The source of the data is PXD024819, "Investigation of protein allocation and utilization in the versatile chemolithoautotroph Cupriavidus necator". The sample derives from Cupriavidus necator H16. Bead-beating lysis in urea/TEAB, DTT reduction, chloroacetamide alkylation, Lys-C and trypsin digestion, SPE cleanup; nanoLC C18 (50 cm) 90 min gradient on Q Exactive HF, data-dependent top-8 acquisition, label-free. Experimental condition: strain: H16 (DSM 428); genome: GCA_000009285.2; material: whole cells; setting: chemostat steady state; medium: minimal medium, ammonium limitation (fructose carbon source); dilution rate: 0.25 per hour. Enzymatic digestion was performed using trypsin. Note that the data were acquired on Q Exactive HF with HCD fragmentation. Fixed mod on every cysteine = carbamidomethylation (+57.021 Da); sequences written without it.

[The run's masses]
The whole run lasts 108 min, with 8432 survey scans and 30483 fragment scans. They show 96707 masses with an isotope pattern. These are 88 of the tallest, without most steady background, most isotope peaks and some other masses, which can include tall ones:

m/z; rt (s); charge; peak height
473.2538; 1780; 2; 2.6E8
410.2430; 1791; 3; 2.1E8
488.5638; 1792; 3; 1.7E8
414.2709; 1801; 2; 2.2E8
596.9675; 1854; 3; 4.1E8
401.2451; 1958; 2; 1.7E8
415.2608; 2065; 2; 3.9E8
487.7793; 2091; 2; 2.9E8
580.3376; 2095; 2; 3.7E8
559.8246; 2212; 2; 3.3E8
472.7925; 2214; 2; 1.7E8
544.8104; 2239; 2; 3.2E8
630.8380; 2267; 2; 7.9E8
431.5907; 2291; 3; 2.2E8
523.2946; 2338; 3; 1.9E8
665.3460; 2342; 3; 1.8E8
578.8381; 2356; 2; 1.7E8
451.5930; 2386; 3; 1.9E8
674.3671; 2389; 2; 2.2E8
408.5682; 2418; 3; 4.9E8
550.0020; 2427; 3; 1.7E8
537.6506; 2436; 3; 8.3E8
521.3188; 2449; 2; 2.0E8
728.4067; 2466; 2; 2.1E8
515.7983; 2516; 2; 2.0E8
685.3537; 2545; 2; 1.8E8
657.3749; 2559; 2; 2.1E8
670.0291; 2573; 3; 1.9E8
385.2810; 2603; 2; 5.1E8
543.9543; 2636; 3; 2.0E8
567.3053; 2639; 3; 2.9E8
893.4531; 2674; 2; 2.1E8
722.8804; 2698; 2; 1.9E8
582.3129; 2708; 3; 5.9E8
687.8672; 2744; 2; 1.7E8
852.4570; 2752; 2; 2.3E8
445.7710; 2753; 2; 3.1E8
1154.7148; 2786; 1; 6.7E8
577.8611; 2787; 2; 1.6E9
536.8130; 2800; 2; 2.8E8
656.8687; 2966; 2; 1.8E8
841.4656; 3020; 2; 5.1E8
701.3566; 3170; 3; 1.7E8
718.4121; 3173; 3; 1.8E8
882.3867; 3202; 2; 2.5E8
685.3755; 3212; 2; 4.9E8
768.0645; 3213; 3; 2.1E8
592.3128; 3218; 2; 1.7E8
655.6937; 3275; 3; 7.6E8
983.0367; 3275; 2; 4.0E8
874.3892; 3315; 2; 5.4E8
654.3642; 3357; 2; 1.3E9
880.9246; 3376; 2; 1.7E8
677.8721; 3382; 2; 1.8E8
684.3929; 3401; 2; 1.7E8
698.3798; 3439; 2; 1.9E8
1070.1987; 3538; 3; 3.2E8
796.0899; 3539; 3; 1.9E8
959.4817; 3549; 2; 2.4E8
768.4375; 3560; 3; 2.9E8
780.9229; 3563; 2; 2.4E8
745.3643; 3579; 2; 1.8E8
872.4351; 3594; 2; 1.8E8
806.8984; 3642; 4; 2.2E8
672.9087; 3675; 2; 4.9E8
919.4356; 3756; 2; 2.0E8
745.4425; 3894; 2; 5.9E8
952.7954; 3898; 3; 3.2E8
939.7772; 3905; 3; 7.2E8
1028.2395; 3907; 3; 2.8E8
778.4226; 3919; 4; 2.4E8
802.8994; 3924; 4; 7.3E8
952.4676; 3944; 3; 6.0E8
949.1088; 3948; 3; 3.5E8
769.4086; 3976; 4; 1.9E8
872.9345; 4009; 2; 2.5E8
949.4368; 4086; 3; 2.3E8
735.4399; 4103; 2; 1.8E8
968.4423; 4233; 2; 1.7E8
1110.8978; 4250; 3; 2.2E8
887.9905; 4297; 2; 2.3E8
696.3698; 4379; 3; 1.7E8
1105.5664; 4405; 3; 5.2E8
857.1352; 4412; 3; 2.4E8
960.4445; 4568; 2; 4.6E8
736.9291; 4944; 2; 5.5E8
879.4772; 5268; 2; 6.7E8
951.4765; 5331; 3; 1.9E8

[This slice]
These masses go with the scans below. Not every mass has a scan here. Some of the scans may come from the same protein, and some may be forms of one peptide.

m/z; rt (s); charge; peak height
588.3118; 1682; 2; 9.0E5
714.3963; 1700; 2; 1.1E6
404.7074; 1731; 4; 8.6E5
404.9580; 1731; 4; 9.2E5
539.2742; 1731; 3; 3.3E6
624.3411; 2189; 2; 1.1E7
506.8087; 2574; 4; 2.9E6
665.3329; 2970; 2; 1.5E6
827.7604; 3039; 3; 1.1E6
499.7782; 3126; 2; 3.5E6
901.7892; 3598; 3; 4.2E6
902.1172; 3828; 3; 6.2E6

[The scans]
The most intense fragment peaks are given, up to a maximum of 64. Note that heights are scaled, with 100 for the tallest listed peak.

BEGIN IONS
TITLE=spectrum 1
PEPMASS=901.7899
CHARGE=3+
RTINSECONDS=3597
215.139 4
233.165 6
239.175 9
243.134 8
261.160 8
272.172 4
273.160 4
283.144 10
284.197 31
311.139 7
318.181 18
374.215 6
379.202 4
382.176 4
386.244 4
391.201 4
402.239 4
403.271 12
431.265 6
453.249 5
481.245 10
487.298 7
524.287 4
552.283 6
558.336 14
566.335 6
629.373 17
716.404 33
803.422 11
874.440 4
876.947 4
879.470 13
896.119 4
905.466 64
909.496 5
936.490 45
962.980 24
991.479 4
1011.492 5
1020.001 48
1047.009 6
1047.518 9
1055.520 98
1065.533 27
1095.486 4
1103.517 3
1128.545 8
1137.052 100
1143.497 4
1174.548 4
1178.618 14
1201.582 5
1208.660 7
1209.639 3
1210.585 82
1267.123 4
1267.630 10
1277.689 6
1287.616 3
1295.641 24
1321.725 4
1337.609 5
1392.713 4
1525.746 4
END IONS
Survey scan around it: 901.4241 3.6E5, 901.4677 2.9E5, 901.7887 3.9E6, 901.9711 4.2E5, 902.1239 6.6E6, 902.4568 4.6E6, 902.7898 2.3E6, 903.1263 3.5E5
Interpreted peaks: 374.215 is y3 +QAR, 487.298 is y4 +L, 558.336 is y5 +A, 629.373 is y6 +A, 716.404 is y7 +S, 879.470 is y8 +Y, 936.490 is y9 +G, 1065.533 is y10 +E, 1178.618 is y11 +L, 1277.689 is y12 +V, 1392.713 is y13 +D, 803.422 is y15++ +GR, 876.947 is y16++ +F, 905.466 is y17++ +G, 962.980 is y18++ +D, 1020.001 is y19++ +N, 1055.520 is y20++ +A, 1137.052 is y21++ +Y, 1210.585 is y22++ +F, 1267.123 is y23++ +I, 1295.641 is y24++ +G, 284.197 is b3 +IGI, 431.265 is b4 +F, 1525.746 is b14, 1047.518 is y10-H2O, 1011.492 is y19-NH3++, 1047.009 is y20-NH3++, 1128.545 is y21-NH3++, 1201.582 is y22-H2O++, 403.271 is a4, 896.119 is p-NH3+++, 215.139 is int(LE-CO), 233.165 is int(IF-CO), 243.134 is int(LE), 261.160 is int(IF), 283.144 is int(FY-CO), 311.139 is int(FY), 318.181 is int(GIF), 382.176 is int(FYA), 481.245 is int(GIFY), 1267.630 is y23++ 13C
Proposed sequence: IGIFYANDGFGRDVLEGYSAALQAR
Probability correct: 0.99
Could also be: nothing close

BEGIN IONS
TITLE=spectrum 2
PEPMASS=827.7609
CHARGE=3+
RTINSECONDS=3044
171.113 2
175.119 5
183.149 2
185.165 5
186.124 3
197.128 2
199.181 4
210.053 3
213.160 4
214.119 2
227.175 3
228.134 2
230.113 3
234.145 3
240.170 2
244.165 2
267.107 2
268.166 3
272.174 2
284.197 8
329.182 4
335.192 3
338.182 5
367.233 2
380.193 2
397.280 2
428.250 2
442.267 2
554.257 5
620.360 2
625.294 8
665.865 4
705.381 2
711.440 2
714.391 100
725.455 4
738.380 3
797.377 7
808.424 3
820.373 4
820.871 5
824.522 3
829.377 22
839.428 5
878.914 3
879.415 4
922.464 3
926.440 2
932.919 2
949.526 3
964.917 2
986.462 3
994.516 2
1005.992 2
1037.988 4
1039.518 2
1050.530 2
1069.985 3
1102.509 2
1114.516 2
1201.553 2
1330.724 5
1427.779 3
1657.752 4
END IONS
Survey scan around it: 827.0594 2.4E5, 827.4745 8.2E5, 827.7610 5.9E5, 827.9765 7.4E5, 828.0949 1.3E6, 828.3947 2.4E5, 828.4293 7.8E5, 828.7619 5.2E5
Interpreted peaks: 175.119 is y1 +R, 338.182 is y2 +Y, 554.257 is y4 +SE, 625.294 is y5 +A, 738.380 is y6 +L, 839.428 is y7 +T, 986.462 is y8 +M[Oxidation], 1114.516 is y9 +Q, 1201.553 is y10 +S, 1657.752 is y15, 829.377 is y15++, 878.914 is y16++ +V, 171.113 is b2 +GL, 284.197 is b3 +I, 397.280 is b4 +I, 725.455 is b7 +TQV, 824.522 is b8 +V, 922.464 is y8-CH4SO, 797.377 is y15-CH4SO++, 820.373 is y15-H2O++, 820.871 is y15-NH3++, 329.182 is int(TQV), 428.250 is int(TQVV), 442.267 is int(ITQV), 879.415 is y16++ 13C
Proposed sequence: GLIITQVVPGTNSSQM[Oxidation]TLASEYR
Probability correct: 0.99
Could also be: nothing close
Probable second peptide in the scan: LLPPGNITLDVSVTSK, 2+, precursor 827.48. Ions: 227.175 is b2, 234.145 is y2, 335.192 is y3, 620.360 is y6, 949.526 is y9, 1330.724 is y13, 1427.779 is y14

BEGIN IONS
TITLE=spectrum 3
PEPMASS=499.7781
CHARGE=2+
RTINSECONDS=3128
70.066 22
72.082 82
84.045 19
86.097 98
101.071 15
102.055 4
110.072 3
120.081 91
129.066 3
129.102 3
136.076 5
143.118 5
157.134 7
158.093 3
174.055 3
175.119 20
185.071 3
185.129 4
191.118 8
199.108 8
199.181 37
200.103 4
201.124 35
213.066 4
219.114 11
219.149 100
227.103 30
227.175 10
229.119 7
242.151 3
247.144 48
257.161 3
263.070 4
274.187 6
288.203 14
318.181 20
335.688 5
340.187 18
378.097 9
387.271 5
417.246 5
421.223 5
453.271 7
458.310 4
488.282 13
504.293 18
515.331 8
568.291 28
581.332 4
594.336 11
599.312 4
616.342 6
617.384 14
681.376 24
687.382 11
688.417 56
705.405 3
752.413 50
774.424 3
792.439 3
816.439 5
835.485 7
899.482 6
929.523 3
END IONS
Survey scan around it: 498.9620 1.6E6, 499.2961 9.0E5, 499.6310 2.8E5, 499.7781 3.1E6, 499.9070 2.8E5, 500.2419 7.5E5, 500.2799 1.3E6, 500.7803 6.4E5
Interpreted peaks: 175.119 is y1 +R, 274.187 is y2 +V, 421.223 is y3 +M[Oxidation], 568.291 is y4 +F, 681.376 is y5 +L, 752.413 is y6 +A, 899.482 is y7 +F, 247.144 is b2 +VF, 318.181 is b3 +A, 158.093 is y1-NH3, 257.161 is y2-NH3, 504.293 is y4-CH4SO, 688.417 is y6-CH4SO, 835.485 is y7-CH4SO, 219.149 is a2, 157.134 is int(AL-CO), 185.129 is int(AL), 191.118 is int(FA-CO), 219.114 is int(FA), 72.082 is imm. V, 86.097 is imm. L/I, 120.081 is imm. F
Proposed sequence: VFALFM[Oxidation]VR
Probability correct: 0.99
Could also be: nothing close
Probable second peptide in the scan: LIPEILQAQAEIR, 3+, precursor 498.63. Ions: 227.175 is b2, 288.203 is y2, 417.246 is y3, 453.271 is b4, 488.282 is y4, 616.342 is y5, 687.382 is y6

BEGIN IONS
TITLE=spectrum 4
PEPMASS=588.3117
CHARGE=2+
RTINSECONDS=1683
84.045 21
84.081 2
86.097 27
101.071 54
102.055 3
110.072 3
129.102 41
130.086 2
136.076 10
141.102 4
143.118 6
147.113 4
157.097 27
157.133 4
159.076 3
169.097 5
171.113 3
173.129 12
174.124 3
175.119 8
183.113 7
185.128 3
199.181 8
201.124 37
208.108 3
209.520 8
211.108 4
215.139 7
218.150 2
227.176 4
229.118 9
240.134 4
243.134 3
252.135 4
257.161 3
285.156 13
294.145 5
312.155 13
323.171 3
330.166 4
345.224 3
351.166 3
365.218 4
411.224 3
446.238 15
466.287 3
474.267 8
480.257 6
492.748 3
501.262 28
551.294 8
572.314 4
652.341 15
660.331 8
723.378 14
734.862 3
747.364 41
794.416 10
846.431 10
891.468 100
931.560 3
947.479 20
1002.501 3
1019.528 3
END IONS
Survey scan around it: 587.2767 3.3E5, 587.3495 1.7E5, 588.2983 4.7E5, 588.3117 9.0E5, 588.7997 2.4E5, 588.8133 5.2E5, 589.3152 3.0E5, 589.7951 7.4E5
Interpreted peaks: 175.119 is y1 +R, 480.257 is y4 +SFA, 551.294 is y5 +A, 652.341 is y6 +T, 723.378 is y7 +A, 794.416 is y8 +A, 891.468 is y9 +P, 446.238 is y9++, 1019.528 is y10 +Q, 157.097 is b2 +GV, 285.156 is b3 +Q, 1002.501 is y10-NH3, 501.262 is y10-H2O++, 129.102 is a2, 257.161 is a3, 141.102 is int(PA-CO), 159.076 is int(AS), 169.097 is int(PA), 240.134 is int(PAA), 84.045 is imm. Q-NH3, 101.071 is imm. Q
Proposed sequence: GVQPAATASFAR
Probability correct: 0.99
Could also be: nothing close

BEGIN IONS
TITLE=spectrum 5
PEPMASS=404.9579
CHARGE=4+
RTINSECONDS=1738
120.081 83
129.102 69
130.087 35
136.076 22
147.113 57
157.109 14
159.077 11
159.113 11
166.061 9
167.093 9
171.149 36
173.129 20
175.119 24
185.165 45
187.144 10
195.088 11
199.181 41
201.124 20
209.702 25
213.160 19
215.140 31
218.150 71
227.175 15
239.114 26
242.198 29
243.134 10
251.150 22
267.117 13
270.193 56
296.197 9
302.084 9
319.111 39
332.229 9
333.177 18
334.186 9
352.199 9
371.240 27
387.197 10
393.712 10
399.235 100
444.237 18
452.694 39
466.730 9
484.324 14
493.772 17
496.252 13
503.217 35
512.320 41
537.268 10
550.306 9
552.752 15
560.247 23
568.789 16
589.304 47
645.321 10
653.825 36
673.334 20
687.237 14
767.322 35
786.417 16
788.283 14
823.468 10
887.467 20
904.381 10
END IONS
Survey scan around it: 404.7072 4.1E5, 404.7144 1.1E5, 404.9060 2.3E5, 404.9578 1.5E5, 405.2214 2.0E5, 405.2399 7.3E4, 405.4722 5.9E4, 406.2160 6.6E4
Interpreted peaks: 147.113 is y1 +K, 218.150 is y2 +A, 333.177 is y3 +D, 167.093 is y3++, 537.268 is y5 +GF, 767.322 is y7 +DD, 904.381 is y8 +H, 452.694 is y8++, 503.217 is y9++ +T, 552.752 is y10++ +V, 270.193 is b2 +RI, 399.235 is b3 +E, 512.320 is b4 +L, 568.789 is b10++, 129.102 is y1-H2O, 130.087 is y1-NH3, 201.124 is y2-NH3, 242.198 is a2, 371.240 is a3, 484.324 is a4, 185.165 is int(LV-CO), 213.160 is int(LV), 215.140 is int(IE-CO), 239.114 is int(TH), 243.134 is int(IE), 120.081 is imm. F
Proposed sequence: RIELVTHDDGFDAK isolated at M+1
Probability correct: 0.99
Could also be: nothing close

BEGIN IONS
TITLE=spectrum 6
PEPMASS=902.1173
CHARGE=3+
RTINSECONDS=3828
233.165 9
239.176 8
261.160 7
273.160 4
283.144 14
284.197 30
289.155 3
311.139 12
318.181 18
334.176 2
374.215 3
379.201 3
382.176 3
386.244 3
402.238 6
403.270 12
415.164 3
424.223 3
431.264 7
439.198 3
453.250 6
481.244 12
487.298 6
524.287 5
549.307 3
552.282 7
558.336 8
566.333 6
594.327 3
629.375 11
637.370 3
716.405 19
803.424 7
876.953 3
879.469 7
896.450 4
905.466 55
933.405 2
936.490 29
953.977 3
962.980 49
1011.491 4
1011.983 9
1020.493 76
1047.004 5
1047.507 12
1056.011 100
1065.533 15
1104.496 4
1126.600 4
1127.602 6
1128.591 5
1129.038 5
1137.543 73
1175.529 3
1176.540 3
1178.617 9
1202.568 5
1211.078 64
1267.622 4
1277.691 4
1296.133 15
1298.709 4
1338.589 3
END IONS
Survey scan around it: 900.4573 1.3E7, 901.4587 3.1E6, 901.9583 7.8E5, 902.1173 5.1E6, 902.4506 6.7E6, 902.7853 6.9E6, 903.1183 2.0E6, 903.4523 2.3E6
Relative to scan 1, this peptide measures about 0.98 Da heavier. Recurring here: that scan's y9, y10, y11, y12, y15++, y16++, y17++ and y18++. Moved by the same mass, divided by the ion's charge: scan 1's y19++ to 1020.493, y20++ to 1056.011, y21++ to 1137.543, y22++ to 1211.078, y23++ to 1267.622.
Interpreted peaks: 374.215 is y3 +QAR, 487.298 is y4 +L, 558.336 is y5 +A, 629.375 is y6 +A, 716.405 is y7 +S, 879.469 is y8 +Y, 936.490 is y9 +G, 1065.533 is y10 +E, 1178.617 is y11 +L, 1277.691 is y12 +V, 803.424 is y15++ +GRD, 876.953 is y16++ +F, 905.466 is y17++ +G, 962.980 is y18++ +D, 1020.493 is y19++ +N[Deamidated], 1056.011 is y20++ +A, 1137.543 is y21++ +Y, 1211.078 is y22++ +F, 1267.622 is y23++ +I, 1296.133 is y24++ +G, 284.197 is b3 +IGI, 431.264 is b4 +F, 594.327 is b5 +Y, 953.977 is y18-H2O++, 1011.491 is y19-H2O++, 1011.983 is y19-NH3++, 1047.004 is y20-H2O++, 1129.038 is y21-NH3++, 1202.568 is y22-NH3++, 403.270 is a4, 566.333 is a5, 896.450 is p-NH3+++, 233.165 is int(IF-CO), 261.160 is int(IF), 283.144 is int(FY-CO), 311.139 is int(FY), 318.181 is int(GIF), 382.176 is int(FYA), 424.223 is int(IFY), 481.244 is int(GIFY), 1047.507 is y20-H2O++ 13C
Proposed sequence: IGIFYAN[Deamidated]DGFGRDVLEGYSAALQAR
Probability correct: 0.99
Could also be: nothing close

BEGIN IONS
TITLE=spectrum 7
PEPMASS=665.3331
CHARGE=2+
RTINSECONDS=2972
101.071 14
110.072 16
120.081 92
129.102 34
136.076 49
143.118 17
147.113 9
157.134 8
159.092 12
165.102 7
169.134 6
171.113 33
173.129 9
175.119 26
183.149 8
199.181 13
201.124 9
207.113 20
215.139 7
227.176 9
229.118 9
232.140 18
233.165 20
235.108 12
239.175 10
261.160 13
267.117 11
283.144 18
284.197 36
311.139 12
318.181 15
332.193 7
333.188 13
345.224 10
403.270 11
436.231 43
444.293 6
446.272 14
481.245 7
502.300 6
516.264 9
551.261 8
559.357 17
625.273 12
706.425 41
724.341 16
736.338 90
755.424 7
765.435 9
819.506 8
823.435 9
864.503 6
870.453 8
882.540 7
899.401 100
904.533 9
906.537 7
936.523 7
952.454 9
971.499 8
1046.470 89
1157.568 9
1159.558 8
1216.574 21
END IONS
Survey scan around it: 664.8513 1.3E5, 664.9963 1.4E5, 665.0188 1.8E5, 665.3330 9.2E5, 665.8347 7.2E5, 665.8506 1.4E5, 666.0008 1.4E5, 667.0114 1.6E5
Interpreted peaks: 175.119 is y1 +R, 232.140 is y2 +G, 436.231 is y4 +GF, 551.261 is y5 +D, 736.338 is y7 +AN, 899.401 is y8 +Y, 1046.470 is y9 +F, 1159.558 is y10 +I, 1216.574 is y11 +G, 171.113 is b2 +IG, 284.197 is b3 +I, 143.118 is a2, 207.113 is int(YA-CO), 233.165 is int(IF-CO), 235.108 is int(YA), 261.160 is int(IF), 283.144 is int(FY-CO), 311.139 is int(FY), 318.181 is int(GIF), 481.245 is int(GIFY), 120.081 is imm. F, 136.076 is imm. Y
Proposed sequence: IGIFYANDGFGR
Probability correct: 0.99
Could also be: nothing close

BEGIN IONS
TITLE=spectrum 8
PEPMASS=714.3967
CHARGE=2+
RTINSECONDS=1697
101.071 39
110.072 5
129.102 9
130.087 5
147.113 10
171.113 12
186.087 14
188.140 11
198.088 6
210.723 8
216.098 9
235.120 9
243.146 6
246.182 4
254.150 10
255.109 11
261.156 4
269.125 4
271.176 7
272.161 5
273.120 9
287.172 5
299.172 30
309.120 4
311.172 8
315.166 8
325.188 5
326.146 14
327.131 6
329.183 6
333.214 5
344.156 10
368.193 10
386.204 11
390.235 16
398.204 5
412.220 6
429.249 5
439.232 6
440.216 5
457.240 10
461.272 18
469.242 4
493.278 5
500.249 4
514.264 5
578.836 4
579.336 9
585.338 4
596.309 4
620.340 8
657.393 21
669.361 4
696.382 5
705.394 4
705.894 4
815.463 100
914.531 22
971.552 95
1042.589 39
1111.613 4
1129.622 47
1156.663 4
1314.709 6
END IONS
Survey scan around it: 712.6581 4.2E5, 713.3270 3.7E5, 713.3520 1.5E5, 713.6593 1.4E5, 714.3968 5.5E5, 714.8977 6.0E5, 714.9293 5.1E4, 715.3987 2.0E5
Interpreted peaks: 147.113 is y1 +K, 246.182 is y2 +V, 333.214 is y3 +S, 390.235 is y4 +G, 461.272 is y5 +A, 657.393 is y7 +PV, 815.463 is y9 +TG, 914.531 is y10 +V, 971.552 is y11 +G, 1042.589 is y12 +A, 1129.622 is y13 +S, 1314.709 is y15 +GQ, 171.113 is b2 +IG, 299.172 is b3 +Q, 386.204 is b4 +S, 457.240 is b5 +A, 514.264 is b6 +G, 129.102 is y1-H2O, 130.087 is y1-NH3, 1111.613 is y13-H2O, 620.340 is y14-H2O++, 368.193 is b4-H2O, 439.232 is b5-H2O, 440.216 is b5-NH3, 596.309 is b7-NH3, 271.176 is a3, 429.249 is a5, 705.394 is p-H2O++, 186.087 is int(GQ), 198.088 is int(QS-H2O), 216.098 is int(QS), 254.150 is int(GPV), 255.109 is int(GQS-H2O), 273.120 is int(GQS), 315.166 is int(SAGV), 325.188 is int(GPVA), 329.183 is int(AGVT), 344.156 is int(GQSA), 412.220 is int(PVAGS), 101.071 is imm. Q, 705.894 is p-H2O++ 13C
Proposed sequence: IGQSAGVTGPVAGSVK
Probability correct: 0.99
Could also be: nothing close

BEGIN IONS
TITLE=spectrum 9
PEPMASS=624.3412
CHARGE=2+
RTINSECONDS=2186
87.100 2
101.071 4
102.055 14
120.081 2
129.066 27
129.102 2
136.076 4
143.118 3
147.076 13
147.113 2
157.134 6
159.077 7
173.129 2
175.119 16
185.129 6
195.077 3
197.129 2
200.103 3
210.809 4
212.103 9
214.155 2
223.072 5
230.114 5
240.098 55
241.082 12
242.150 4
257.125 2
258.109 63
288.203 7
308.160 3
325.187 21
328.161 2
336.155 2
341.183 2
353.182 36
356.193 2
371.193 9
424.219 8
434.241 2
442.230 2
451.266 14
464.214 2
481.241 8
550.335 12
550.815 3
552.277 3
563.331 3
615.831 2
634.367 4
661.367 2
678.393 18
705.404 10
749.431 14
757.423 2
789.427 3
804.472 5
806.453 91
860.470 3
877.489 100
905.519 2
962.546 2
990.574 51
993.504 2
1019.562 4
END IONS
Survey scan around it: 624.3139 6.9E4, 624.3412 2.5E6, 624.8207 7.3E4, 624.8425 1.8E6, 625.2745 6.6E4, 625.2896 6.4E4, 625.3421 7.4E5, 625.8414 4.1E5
Interpreted peaks: 175.119 is y1 +R, 288.203 is y2 +L, 451.266 is y3 +Y, 550.335 is y4 +V, 678.393 is y5 +Q, 749.431 is y6 +A, 806.453 is y7 +G, 877.489 is y8 +A, 990.574 is y9 +I, 258.109 is b2 +EQ, 371.193 is b3 +I, 442.230 is b4 +A, 434.241 is y3-NH3, 661.367 is y5-NH3, 789.427 is y7-NH3, 860.470 is y8-NH3, 240.098 is b2-H2O, 241.082 is b2-NH3, 353.182 is b3-H2O, 424.219 is b4-H2O, 481.241 is b5-H2O, 552.277 is b6-H2O, 102.055 is a1, 230.114 is a2, 615.831 is p-NH3++, 129.066 is int(AG), 157.134 is int(IA-CO), 185.129 is int(IA), 200.103 is int(AQ), 214.155 is int(QI-CO), 242.150 is int(QI), 257.125 is int(GAQ), 328.161 is int(AGAQ), 356.193 is int(GAQV), 101.071 is imm. Q, 136.076 is imm. Y
Proposed sequence: EQIAGAQVYLR
Probability correct: 0.99
Could also be: nothing close

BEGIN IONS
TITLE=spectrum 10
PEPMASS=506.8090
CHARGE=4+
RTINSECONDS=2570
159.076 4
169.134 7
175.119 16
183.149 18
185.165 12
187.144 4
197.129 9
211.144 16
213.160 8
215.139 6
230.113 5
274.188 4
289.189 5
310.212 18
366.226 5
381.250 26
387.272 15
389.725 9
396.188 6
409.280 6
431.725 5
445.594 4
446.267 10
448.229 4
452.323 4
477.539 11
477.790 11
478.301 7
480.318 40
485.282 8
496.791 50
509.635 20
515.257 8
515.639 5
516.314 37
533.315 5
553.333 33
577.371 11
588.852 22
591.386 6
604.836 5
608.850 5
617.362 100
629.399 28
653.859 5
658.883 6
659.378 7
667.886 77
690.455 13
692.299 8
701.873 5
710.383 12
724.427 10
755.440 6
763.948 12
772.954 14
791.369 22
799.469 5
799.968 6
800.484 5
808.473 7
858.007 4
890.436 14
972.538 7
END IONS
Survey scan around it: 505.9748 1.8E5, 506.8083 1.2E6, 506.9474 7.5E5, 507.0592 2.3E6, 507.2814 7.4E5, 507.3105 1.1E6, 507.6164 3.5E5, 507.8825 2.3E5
Interpreted peaks: 175.119 is y1 +R, 485.282 is y4 +PVN, 389.725 is y6++ +HR, 446.267 is y7++ +L, 496.791 is y8++ +T, 553.333 is y9++ +I, 588.852 is y10++ +A, 617.362 is y11++ +G, 667.886 is y12++ +T, 445.594 is y12+++, 724.427 is y13++ +L, 772.954 is y14++ +P, 515.639 is y14+++, 808.473 is y15++ +A, 858.007 is y16++ +V, 197.129 is b2 +VP, 310.212 is b3 +L, 409.280 is b4 +V, 480.318 is b5 +A, 577.371 is b6 +P, 690.455 is b7 +L, 608.850 is y11-NH3++, 658.883 is y12-H2O++, 659.378 is y12-NH3++, 763.948 is y14-H2O++, 799.469 is y15-H2O++, 169.134 is a2, 452.323 is a5, 159.076 is int(TG), 183.149 is int(PL-CO), 185.165 is int(LV-CO), 187.144 is int(LT-CO), 211.144 is int(PL), 213.160 is int(LV), 215.139 is int(LT), 230.113 is int(TGA), 381.250 is int(PLVA), 478.301 is int(PLVAP), 591.386 is int(PLVAPL), 799.968 is y15-H2O++ 13C
Proposed sequence: VPLVAPLTGAITLHRPVNR
Probability correct: 0.98
Could also be: nothing close
Probable second peptide in the scan: VPNHVDEVLEIVR, 3+, precursor 506.95. Ions: 274.188 is y2, 387.272 is y3, 448.229 is b4, 516.314 is y4, 629.399 is y5, 791.369 is b7, 890.436 is b8, 972.538 is y8

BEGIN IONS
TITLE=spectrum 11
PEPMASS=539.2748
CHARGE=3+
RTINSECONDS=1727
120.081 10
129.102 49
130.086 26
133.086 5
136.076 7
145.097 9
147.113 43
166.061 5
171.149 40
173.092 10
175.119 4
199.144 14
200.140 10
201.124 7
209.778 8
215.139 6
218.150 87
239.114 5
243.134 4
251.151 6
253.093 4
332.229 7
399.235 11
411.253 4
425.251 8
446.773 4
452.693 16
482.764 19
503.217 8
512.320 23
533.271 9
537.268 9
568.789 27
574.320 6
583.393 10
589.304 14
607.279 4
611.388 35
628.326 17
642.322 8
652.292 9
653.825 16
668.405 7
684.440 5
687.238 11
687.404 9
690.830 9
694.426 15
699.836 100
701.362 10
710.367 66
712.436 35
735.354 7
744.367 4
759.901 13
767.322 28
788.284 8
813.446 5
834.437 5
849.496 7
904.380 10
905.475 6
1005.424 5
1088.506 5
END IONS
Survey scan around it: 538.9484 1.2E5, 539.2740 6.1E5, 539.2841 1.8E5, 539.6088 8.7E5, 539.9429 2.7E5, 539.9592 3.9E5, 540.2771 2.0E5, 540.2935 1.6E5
Interpreted peaks: 147.113 is y1 +K, 218.150 is y2 +A, 537.268 is y5 +GFD, 652.292 is y6 +D, 767.322 is y7 +D, 904.380 is y8 +H, 452.693 is y8++, 1005.424 is y9 +T, 503.217 is y9++, 399.235 is b3 +RIE, 512.320 is b4 +L, 611.388 is b5 +V, 712.436 is b6 +T, 849.496 is b7 +H, 425.251 is b7++, 482.764 is b8++ +D, 568.789 is b10++ +DG, 642.322 is b11++ +F, 699.836 is b12++ +D, 735.354 is b13++ +A, 129.102 is y1-H2O, 130.086 is y1-NH3, 200.140 is y2-H2O, 201.124 is y2-NH3, 694.426 is b6-H2O, 690.830 is b12-H2O++, 583.393 is a5, 684.440 is a6, 533.271 is p-H2O+++, 215.139 is int(IE-CO), 239.114 is int(TH), 243.134 is int(IE), 253.093 is int(HD), 120.081 is imm. F
Proposed sequence: RIELVTHDDGFDAK
Probability correct: 0.99
Could also be: nothing close

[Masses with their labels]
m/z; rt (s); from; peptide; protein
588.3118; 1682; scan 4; GVQPAATASFAR; ABC transporter permease (Q0K557)
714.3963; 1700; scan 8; IGQSAGVTGPVAGSVK; ABC transporter permease (Q0K557)
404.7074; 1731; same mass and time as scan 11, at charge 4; RIELVTHDDGFDAK; ABC transporter permease (Q0K557)
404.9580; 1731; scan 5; RIELVTHDDGFDAK isolated at M+1; ABC transporter permease (Q0K557)
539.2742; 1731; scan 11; RIELVTHDDGFDAK; ABC transporter permease (Q0K557)
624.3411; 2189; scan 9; EQIAGAQVYLR; ABC transporter permease (Q0K557)
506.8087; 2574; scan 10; VPLVAPLTGAITLHRPVNR; ABC transporter permease (Q0K557)
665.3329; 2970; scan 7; IGIFYANDGFGR; ABC transporter permease (Q0K557)
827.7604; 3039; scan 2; GLIITQVVPGTNSSQM[Oxidation]TLASEYR; ABC transporter permease (Q0K557)
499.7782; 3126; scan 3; VFALFM[Oxidation]VR; ABC transporter permease (Q0K557)
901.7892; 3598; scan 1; IGIFYANDGFGRDVLEGYSAALQAR; ABC transporter permease (Q0K557)
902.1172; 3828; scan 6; IGIFYAN[Deamidated]DGFGRDVLEGYSAALQAR; ABC transporter permease (Q0K557)

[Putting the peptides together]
- Scans 1, 2, 3, 4, 5, 6, 7, 8, 9, 10 and 11: 9 peptides of ABC transporter permease (H16_B0061, Q0K557). These scans cover residues 35-61, 73-86, 101-108, 125-143, 171-207 and 273-295 of its 378 residues.